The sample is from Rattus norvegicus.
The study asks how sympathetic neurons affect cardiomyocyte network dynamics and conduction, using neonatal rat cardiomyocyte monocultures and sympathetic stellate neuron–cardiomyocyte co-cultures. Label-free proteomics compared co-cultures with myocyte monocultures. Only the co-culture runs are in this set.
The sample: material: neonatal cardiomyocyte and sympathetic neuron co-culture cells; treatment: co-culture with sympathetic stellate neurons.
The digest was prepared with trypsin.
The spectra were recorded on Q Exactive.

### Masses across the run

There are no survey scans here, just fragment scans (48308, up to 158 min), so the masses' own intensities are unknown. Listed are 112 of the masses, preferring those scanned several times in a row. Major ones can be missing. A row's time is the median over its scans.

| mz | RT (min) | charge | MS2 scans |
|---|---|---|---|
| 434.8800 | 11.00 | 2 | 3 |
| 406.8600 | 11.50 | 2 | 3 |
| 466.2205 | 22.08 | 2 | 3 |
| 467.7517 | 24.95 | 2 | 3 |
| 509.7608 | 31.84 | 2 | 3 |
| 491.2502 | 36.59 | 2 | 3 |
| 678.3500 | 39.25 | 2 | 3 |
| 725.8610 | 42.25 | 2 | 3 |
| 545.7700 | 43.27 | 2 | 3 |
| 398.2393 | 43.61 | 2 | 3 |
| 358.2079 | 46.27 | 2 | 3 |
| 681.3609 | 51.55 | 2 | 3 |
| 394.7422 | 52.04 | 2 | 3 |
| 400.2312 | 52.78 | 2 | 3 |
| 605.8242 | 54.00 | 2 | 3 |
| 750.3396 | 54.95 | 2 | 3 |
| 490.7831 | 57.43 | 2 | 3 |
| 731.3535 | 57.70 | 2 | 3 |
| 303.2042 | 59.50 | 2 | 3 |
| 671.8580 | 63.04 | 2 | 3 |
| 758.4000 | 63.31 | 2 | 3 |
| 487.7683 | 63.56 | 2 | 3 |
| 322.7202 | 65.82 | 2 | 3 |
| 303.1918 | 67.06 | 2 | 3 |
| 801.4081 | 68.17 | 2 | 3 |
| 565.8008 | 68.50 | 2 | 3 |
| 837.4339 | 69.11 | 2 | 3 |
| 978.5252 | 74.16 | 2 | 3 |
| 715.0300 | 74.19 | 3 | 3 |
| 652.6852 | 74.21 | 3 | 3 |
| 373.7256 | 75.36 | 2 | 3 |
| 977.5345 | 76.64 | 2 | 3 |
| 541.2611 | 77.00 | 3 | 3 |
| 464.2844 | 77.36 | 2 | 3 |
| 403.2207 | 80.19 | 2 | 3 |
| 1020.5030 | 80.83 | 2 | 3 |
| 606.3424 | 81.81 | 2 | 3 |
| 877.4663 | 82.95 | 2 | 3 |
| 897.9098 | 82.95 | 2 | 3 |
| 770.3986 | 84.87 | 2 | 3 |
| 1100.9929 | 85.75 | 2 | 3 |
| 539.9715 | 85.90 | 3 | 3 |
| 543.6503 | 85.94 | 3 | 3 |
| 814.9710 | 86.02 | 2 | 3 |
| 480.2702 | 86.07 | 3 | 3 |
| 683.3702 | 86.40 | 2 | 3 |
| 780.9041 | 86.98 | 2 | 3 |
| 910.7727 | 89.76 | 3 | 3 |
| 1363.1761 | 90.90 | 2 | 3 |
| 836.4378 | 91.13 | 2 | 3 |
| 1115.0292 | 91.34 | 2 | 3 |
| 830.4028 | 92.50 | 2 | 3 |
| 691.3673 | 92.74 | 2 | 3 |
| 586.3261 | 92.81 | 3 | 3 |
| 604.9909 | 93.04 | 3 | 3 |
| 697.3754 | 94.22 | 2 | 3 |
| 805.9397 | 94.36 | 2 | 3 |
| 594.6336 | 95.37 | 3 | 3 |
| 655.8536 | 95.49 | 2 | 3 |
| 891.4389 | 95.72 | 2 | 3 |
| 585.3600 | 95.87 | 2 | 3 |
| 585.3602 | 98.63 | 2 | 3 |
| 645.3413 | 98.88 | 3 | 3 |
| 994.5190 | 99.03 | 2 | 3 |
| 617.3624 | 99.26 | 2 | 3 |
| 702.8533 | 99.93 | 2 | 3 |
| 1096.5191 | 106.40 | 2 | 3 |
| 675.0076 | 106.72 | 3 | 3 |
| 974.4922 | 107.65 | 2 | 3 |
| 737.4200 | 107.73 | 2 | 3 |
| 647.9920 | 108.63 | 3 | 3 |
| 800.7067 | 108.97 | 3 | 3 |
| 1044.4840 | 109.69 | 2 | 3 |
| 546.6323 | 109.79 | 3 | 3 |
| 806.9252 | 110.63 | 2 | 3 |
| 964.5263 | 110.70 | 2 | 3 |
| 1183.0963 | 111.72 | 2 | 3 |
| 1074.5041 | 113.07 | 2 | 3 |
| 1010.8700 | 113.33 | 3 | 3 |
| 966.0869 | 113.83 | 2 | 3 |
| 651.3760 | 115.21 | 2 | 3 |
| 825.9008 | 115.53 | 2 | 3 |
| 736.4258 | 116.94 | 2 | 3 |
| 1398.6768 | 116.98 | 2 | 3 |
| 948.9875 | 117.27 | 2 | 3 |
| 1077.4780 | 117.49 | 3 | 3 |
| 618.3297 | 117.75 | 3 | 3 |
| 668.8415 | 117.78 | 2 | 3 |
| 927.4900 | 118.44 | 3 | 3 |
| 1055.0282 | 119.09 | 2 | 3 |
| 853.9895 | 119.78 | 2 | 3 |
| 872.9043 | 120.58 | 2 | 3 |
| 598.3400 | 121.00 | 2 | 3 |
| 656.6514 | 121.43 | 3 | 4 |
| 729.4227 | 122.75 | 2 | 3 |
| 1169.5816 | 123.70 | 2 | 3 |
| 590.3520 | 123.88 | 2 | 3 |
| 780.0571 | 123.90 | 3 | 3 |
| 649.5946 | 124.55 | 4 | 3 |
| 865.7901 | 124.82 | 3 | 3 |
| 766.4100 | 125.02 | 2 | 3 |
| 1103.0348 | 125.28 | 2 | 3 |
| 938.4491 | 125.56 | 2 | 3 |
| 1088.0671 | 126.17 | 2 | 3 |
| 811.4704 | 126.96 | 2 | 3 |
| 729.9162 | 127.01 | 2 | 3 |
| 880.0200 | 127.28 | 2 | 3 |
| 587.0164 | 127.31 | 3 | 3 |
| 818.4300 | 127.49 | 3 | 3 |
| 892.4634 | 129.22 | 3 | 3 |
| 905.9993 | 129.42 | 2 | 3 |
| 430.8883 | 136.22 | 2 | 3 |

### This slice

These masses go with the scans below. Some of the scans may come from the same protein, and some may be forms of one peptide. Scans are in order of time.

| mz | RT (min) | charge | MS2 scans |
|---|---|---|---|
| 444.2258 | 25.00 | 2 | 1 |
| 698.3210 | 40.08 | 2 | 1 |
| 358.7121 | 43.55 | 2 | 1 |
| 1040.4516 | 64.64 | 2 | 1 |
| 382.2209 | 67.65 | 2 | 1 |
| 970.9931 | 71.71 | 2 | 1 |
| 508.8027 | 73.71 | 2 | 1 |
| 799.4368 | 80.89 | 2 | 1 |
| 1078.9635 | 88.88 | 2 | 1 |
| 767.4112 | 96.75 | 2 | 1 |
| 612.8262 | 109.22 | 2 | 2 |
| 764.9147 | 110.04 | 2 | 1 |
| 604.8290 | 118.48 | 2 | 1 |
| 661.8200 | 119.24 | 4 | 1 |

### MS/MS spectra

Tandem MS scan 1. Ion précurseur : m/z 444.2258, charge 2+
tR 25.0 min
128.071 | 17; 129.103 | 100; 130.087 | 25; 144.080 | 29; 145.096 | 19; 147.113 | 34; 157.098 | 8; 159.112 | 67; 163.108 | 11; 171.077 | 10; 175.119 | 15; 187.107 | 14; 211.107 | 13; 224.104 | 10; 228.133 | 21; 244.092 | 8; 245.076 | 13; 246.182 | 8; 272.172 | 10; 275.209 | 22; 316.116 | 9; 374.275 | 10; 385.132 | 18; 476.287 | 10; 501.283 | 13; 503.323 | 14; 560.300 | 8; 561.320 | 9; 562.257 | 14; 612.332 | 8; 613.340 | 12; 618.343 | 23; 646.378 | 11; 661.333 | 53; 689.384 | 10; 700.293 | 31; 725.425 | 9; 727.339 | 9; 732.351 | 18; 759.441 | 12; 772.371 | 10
What it could be:
* [Gln->pyro-Glu]-QSADEVKK - 0.99
Protein: Laminin subunit beta-1 (Lamb1, A0A8I5ZQ25)
Assigned peaks: 129.103 = y(1)-18; 130.087 = y(1)-17; 147.113 = y(1); 171.077 = a(2); 275.209 = y(2); 316.116 = ADE internal; 374.275 = y(3); 385.132 = b(4); 503.323 = y(4); 618.343 = y(5); 689.384 = y(6)

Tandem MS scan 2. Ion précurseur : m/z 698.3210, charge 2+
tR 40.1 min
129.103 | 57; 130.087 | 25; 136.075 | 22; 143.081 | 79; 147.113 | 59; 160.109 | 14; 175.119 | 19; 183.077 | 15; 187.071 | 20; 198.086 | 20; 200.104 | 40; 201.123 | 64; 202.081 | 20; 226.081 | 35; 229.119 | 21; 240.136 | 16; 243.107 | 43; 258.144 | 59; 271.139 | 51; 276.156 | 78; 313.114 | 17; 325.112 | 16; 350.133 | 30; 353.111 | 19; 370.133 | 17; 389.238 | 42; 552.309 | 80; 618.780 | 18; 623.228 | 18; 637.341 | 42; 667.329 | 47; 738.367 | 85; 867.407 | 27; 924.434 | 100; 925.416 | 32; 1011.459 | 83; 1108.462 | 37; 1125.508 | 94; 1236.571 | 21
What it could be:
* AAQNSGEADYIEK - 0.99
Protein: Laminin subunit beta-1 (Lamb1, A0A8I5ZQ25)
Assigned peaks: 129.103 = y(1)-18; 130.087 = y(1)-17; 136.075 = immonium Y; 143.081 = b(2); 147.113 = y(1); 187.071 = GE internal; 200.104 = AQ internal; 202.081 = NS internal; 243.107 = QN internal; 258.144 = y(2)-18; 271.139 = b(3); 276.156 = y(2); 350.133 = ADY internal; 389.238 = y(3); 552.309 = y(4); 618.780 = y(11)-17^2; 667.329 = y(5); 738.367 = y(6); 867.407 = y(7); 924.434 = y(8); 1011.459 = y(9); 1108.462 = y(10)-17; 1125.508 = y(10)

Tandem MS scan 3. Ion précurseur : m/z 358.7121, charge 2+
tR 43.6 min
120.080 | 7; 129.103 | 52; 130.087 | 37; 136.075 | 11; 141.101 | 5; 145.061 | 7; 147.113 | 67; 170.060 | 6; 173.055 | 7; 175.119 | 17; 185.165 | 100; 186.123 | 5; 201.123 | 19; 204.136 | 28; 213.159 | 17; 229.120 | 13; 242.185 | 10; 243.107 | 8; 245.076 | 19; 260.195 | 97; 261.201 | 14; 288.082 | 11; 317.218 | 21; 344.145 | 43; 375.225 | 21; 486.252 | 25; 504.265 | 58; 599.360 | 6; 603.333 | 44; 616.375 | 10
What it could be:
* KGGRGGGK - 0.90
Protein: LRRGT00202 (rCG_65905, Q6QI07)
Assigned peaks: 129.103 = y(1)-18; 130.087 = y(1)-17; 147.113 = y(1); 186.123 = b(2); 204.136 = y(2)

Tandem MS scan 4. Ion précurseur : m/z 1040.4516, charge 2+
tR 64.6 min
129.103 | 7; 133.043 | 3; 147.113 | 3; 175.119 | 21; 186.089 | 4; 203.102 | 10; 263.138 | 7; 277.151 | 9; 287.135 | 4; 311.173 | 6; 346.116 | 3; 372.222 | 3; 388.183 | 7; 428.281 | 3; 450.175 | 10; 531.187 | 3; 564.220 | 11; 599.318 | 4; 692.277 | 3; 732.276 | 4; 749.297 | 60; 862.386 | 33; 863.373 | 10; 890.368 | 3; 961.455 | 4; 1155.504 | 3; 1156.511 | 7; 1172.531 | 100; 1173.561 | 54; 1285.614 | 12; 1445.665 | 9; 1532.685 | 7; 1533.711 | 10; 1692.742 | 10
What it could be:
* TTGQC[Carbamidomethyl]SC[Carbamidomethyl]LPNVIGQNC[Carbamidomethyl]DR - 0.99
Protein: Laminin subunit beta-1 (Lamb1, A0A8I5ZQ25)
Assigned peaks: 133.043 = immonium C(cam); 175.119 = y(1); 186.089 = GQ internal; 203.102 = b(2); 287.135 = TGQ internal; 311.173 = PNV internal; 346.116 = GQC[Carbamidomethyl] internal; 388.183 = b(4); 450.175 = y(3); 531.187 = b(5)-17; 564.220 = y(4); 692.277 = y(5); 732.276 = y(6)-17; 749.297 = y(6); 862.386 = y(7); 961.455 = y(8); 1155.504 = y(10)-17; 1172.531 = y(10); 1285.614 = y(11); 1445.665 = y(12); 1532.685 = y(13); 1692.742 = y(14)

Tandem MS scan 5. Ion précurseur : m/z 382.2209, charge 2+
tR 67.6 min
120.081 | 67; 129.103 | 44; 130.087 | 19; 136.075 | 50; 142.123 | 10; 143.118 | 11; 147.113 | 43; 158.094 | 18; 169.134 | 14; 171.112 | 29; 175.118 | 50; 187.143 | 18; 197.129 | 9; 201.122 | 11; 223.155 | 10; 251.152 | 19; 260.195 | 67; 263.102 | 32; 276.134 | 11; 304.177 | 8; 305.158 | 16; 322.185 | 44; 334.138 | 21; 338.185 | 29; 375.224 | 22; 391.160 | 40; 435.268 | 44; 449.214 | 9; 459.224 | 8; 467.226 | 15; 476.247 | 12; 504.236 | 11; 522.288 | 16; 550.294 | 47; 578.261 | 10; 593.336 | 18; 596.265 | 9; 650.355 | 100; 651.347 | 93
What it could be:
* IGAFDLK - 0.99
Protein: Delta(14)-sterol reductase LBR (Lbr, O08984) (or a close relative)
Assigned peaks: 120.081 = immonium F; 129.103 = y(1)-18; 130.087 = y(1)-17; 143.118 = a(2); 147.113 = y(1); 171.112 = b(2); 260.195 = y(2); 276.134 = GAF internal; 334.138 = AFD internal; 375.224 = y(3); 391.160 = GAFD internal; 476.247 = a(5); 504.236 = b(5); 522.288 = y(4); 593.336 = y(5); 650.355 = y(6)

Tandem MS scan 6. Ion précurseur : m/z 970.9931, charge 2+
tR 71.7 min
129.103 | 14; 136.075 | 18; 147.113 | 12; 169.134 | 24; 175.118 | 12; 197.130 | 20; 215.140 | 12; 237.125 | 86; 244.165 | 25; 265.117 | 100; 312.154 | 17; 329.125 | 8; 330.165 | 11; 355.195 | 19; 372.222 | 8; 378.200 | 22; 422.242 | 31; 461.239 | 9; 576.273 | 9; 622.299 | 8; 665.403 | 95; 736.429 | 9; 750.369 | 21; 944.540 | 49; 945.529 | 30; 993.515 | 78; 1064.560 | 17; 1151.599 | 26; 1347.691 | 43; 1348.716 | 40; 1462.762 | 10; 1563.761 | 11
What it could be:
* TYITDPVSAPC[Carbamidomethyl]APPVQPK - 0.99
Protein: Lipoma-preferred partner homolog (Lpp, Q5XI07)
Assigned peaks: 129.103 = y(1)-18; 136.075 = immonium Y; 147.113 = y(1); 169.134 = PV-28 internal; 197.130 = PV internal; 215.140 = IT internal; 237.125 = a(2); 244.165 = y(2); 265.117 = b(2); 312.154 = DPV internal; 329.125 = APC[Carbamidomethyl] internal; 330.165 = ITD internal; 355.195 = y(3)-17; 372.222 = y(3); 378.200 = b(3); 422.242 = PPVQ internal; 461.239 = b(4)-18; 576.273 = b(5)-18; 622.299 = PC[Carbamidomethyl]APPV internal; 665.403 = y(6); 736.429 = y(7); 993.515 = y(9); 1064.560 = y(10); 1151.599 = y(11); 1347.691 = y(13); 1462.762 = y(14); 1563.761 = y(15)

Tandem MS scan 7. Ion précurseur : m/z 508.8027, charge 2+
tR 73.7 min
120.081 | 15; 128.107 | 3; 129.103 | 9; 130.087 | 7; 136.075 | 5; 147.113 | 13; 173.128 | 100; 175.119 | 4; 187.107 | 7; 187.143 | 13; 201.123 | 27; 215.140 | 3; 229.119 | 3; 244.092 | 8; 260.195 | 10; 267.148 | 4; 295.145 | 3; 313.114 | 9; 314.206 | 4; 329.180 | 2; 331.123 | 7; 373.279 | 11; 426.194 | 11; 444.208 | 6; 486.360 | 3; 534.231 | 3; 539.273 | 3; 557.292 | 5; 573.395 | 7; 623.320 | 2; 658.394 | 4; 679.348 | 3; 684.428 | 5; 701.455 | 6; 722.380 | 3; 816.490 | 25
What it could be:
* LSNELVTLK - 0.99
Protein: Cilia and flagella associated protein 58 (Cfap58, A0A096MJJ4)
Assigned peaks: 129.103 = y(1)-18; 130.087 = y(1)-17; 147.113 = y(1); 173.128 = a(2); 187.143 = TL-28 internal; 201.123 = b(2); 215.140 = TL internal; 244.092 = NE internal; 260.195 = y(2); 313.114 = SNE-18 internal; 314.206 = LVT internal; 331.123 = SNE internal; 426.194 = b(4)-18; 444.208 = b(4); 557.292 = b(5); 573.395 = y(5); 684.428 = y(6)-18

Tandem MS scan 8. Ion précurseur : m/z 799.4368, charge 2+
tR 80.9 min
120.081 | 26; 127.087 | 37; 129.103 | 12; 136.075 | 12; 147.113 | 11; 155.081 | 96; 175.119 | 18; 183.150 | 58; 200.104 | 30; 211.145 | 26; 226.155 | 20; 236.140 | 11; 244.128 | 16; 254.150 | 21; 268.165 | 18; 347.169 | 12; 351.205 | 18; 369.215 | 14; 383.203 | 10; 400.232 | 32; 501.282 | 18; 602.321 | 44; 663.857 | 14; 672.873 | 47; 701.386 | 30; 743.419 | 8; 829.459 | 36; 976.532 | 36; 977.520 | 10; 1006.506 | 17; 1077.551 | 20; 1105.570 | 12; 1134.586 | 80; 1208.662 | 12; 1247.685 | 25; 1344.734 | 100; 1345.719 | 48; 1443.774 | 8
What it could be:
* GPVPLGTFQVTTPQR - 0.99
Protein: Delta(14)-sterol reductase LBR (Lbr, O08984)
Assigned peaks: 120.081 = immonium F; 127.087 = a(2); 155.081 = b(2); 175.119 = y(1); 183.150 = PL-28 internal; 211.145 = PL internal; 226.155 = a(3); 236.140 = b(3)-18; 254.150 = b(3); 268.165 = PLG internal; 351.205 = b(4); 369.215 = PLGT internal; 383.203 = y(3)-17; 400.232 = y(3); 501.282 = y(4); 602.321 = y(5); 663.857 = y(12)-18^2; 672.873 = y(12)^2; 701.386 = y(6); 829.459 = y(7); 976.532 = y(8); 1077.551 = y(9); 1134.586 = y(10); 1247.685 = y(11); 1344.734 = y(12); 1443.774 = y(13)

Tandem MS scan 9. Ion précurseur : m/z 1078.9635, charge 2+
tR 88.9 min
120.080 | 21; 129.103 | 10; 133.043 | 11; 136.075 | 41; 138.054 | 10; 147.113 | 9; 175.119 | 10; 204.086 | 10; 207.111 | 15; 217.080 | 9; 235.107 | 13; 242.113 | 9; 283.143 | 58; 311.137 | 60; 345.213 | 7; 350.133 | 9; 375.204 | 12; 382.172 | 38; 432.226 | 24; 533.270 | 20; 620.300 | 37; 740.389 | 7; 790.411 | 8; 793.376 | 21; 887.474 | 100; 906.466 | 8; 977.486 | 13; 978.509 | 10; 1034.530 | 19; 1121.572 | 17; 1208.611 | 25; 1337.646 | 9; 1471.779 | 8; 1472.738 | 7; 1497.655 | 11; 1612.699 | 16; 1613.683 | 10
What it could be:
* YFAYDC[Carbamidomethyl]ESSFPGISTGPMK - 0.99
Protein: Laminin subunit beta-1 (Lamb1, A0A8I5ZQ25)
Assigned peaks: 120.080 = immonium F; 129.103 = y(1)-18; 133.043 = immonium C(cam); 136.075 = immonium Y; 147.113 = y(1); 207.111 = AY-28 internal; 217.080 = ES internal; 235.107 = AY internal; 283.143 = a(2); 311.137 = b(2); 350.133 = AYD internal; 375.204 = y(3); 382.172 = b(3); 432.226 = y(4); 533.270 = y(5); 620.300 = y(6); 790.411 = y(8); 887.474 = y(9); 1034.530 = y(10); 1121.572 = y(11); 1208.611 = y(12); 1337.646 = y(13); 1497.655 = y(14); 1612.699 = y(15)

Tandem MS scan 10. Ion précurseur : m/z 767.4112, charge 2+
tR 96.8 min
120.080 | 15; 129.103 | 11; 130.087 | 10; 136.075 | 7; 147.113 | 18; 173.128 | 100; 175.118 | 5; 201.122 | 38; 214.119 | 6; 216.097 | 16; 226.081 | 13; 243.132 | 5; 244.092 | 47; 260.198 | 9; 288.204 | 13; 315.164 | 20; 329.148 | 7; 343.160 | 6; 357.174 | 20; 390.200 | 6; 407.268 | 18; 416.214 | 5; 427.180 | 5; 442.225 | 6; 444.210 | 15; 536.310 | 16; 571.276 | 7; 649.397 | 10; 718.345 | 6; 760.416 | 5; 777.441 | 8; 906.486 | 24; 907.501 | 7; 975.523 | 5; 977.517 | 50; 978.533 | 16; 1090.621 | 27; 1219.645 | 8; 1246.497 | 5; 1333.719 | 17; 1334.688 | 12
What it could be:
* TVNELAEQLEFIK - 0.99
Protein: Laminin subunit beta-1 (Lamb1, A0A8I5ZQ25)
Assigned peaks: 120.080 = immonium F; 129.103 = y(1)-18; 130.087 = y(1)-17; 147.113 = y(1); 173.128 = a(2); 201.122 = b(2); 214.119 = VN internal; 216.097 = NE-28 internal; 226.081 = NE-18 internal; 243.132 = EL internal; 244.092 = NE internal; 260.198 = y(2); 315.164 = b(3); 329.148 = AEQ internal; 343.160 = VNE internal; 390.200 = LEF internal; 407.268 = y(3); 416.214 = a(4); 427.180 = b(4)-17; 444.210 = b(4); 536.310 = y(4); 649.397 = y(5); 760.416 = y(6)-17; 777.441 = y(6); 906.486 = y(7); 977.517 = y(8); 1090.621 = y(9); 1219.645 = y(10); 1333.719 = y(11)

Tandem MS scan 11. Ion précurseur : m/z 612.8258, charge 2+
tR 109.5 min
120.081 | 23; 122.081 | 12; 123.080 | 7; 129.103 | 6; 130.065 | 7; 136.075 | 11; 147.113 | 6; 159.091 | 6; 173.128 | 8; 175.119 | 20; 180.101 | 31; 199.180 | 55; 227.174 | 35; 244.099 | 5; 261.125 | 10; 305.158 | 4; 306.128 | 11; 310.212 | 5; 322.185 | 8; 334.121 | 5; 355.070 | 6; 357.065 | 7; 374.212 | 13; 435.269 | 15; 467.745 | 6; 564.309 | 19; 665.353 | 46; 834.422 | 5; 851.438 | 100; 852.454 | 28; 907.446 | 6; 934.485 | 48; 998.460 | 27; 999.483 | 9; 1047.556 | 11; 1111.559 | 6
What it could be:
* ILM[Oxidation]WTELFR - 0.99
Protein: NADH dehydrogenase [ubiquinone] iron-sulfur protein 8, mitochondrial (Ndufs8, A0A8I6AL00)
Assigned peaks: 120.081 = immonium F; 159.091 = immonium W; 175.119 = y(1); 199.180 = a(2); 227.174 = b(2); 261.125 = LM[Oxidation] internal; 305.158 = y(2)-17; 306.128 = M[Oxidation]W-28 internal; 310.212 = b(3)-64; 322.185 = y(2); 334.121 = M[Oxidation]W internal; 374.212 = b(3); 435.269 = y(3); 564.309 = y(4); 665.353 = y(5); 834.422 = y(6)-17; 851.438 = y(6); 998.460 = y(7); 1047.556 = y(8)-64; 1111.559 = y(8)

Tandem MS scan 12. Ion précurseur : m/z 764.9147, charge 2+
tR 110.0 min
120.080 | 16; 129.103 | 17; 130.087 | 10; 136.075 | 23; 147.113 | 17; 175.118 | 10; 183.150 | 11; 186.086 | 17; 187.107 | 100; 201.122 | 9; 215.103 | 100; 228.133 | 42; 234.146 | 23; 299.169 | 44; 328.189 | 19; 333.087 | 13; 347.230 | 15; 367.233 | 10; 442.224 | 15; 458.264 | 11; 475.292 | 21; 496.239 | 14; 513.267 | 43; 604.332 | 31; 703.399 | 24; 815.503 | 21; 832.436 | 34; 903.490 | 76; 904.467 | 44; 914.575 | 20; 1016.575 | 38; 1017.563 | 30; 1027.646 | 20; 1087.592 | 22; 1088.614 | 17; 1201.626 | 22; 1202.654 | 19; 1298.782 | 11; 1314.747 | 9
What it could be:
* DVLNALAEVEQLSK - 0.99
Protein: Laminin subunit beta-1 (Lamb1, A0A8I5ZQ25)
Assigned peaks: 129.103 = y(1)-18; 130.087 = y(1)-17; 147.113 = y(1); 186.086 = NA internal; 187.107 = a(2); 201.122 = LS internal; 215.103 = b(2); 228.133 = LN internal; 234.146 = y(2); 299.169 = LNA internal; 328.189 = b(3); 347.230 = y(3); 442.224 = b(4); 458.264 = y(4)-17; 475.292 = y(4); 496.239 = b(5)-17; 513.267 = b(5); 604.332 = y(5); 703.399 = y(6); 832.436 = y(7); 903.490 = y(8); 1016.575 = y(9); 1087.592 = y(10); 1201.626 = y(11); 1314.747 = y(12)

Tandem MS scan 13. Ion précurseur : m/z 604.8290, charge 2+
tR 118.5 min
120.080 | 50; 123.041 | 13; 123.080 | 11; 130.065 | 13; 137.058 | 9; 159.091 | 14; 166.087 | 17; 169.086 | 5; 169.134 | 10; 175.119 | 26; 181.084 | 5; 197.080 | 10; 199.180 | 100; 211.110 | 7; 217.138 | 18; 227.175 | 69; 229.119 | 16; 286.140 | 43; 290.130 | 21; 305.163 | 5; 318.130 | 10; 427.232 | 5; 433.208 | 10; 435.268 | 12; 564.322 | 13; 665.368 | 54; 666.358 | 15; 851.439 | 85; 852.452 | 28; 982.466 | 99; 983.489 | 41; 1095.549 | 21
Compared with scan 11, the neutral mass is about 15.99 Da lighter. Shared peaks include that scan's b(2), y(1), y(3), y(4), y(5) and y(6). Moved by the same mass: that scan's y(7) to 982.466, y(8) to 1095.549.
What it could be:
* ILMWTELFR - 0.99
Protein: NADH dehydrogenase [ubiquinone] iron-sulfur protein 8, mitochondrial (Ndufs8, A0A8I6AL00)
Assigned peaks: 120.080 = immonium F; 159.091 = immonium W; 175.119 = y(1); 199.180 = a(2); 227.175 = b(2); 305.163 = y(2)-17; 435.268 = y(3); 564.322 = y(4); 665.368 = y(5); 851.439 = y(6); 982.466 = y(7); 1095.549 = y(8)

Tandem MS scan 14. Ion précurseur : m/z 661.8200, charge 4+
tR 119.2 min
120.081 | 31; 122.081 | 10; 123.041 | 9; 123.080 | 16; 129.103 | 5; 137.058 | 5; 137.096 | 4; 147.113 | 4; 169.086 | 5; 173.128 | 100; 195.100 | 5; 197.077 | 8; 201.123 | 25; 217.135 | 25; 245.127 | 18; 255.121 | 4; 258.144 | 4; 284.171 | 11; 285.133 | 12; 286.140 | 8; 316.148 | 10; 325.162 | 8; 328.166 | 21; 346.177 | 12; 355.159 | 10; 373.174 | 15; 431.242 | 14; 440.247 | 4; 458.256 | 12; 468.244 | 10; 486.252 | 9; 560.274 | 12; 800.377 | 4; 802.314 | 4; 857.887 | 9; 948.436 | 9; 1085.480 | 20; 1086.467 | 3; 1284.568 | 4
What it could be:
* SLDGIPFTVDAC[Carbamidomethyl]GLIHC[Carbamidomethyl]IEDFHK - 0.99
Protein: Lipoma-preferred partner homolog (Lpp, Q5XI07)
Assigned peaks: 120.081 = immonium F; 129.103 = y(1)-18; 147.113 = y(1); 173.128 = a(2); 201.123 = b(2); 217.135 = PF-28 internal; 245.127 = PF internal; 284.171 = y(2); 285.133 = FH internal; 286.140 = LDG internal; 316.148 = b(3); 328.166 = PFT-18 internal; 346.177 = PFT internal; 355.159 = b(4)-18; 373.174 = b(4); 431.242 = y(3); 468.244 = b(5)-18; 486.252 = b(5); 560.274 = PFTVD internal; 800.377 = y(13)^2; 857.887 = y(14)^2; 948.436 = y(7); 1085.480 = y(8)

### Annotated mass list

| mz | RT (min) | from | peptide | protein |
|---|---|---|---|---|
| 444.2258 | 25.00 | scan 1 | [Gln->pyro-Glu]-QSADEVKK | Lamb1 |
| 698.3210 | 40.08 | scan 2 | AAQNSGEADYIEK | Lamb1 |
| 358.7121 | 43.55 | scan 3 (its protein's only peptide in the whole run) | KGGRGGGK | LRRGT00202 (Q6QI07) (rests on one peptide) |
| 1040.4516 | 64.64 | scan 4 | TTGQC[Carbamidomethyl]SC[Carbamidomethyl]LPNVIGQNC[Carbamidomethyl]DR | Lamb1 |
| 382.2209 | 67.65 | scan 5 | IGAFDLK | Lbr (or a close relative) |
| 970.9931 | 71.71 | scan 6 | TYITDPVSAPC[Carbamidomethyl]APPVQPK | Lpp |
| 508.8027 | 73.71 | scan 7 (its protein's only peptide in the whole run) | LSNELVTLK | Cfap58 (rests on one peptide) |
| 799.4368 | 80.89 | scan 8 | GPVPLGTFQVTTPQR | Lbr |
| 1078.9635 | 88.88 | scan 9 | YFAYDC[Carbamidomethyl]ESSFPGISTGPMK | Lamb1 |
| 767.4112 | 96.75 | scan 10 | TVNELAEQLEFIK | Lamb1 |
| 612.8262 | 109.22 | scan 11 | ILM[Oxidation]WTELFR | Ndufs8 |
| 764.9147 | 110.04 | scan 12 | DVLNALAEVEQLSK | Lamb1 |
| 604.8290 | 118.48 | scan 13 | ILMWTELFR | Ndufs8 |
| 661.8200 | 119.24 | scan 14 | SLDGIPFTVDAC[Carbamidomethyl]GLIHC[Carbamidomethyl]IEDFHK | Lpp |

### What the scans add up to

- Scans 1, 2, 4, 9, 10 and 12: 6 peptides of Laminin subunit beta-1 (Lamb1, A0A8I5ZQ25). These scans cover residues 213-231, 1098-1115, 1346-1358, 1498-1511, 1710-1722 and 1729-1736 of its 1834 residues.
- Scans 5 and 8: 2 peptides of Delta(14)-sterol reductase LBR (Lbr, O08984). These scans cover residues 195-209 and 383-389 of its 620 residues. 1 of the peptides could also come from a close relative.
- Scans 6 and 14: 2 peptides of Lipoma-preferred partner homolog (Lpp, Q5XI07). These scans cover residues 351-368 and 528-550 of its 632 residues.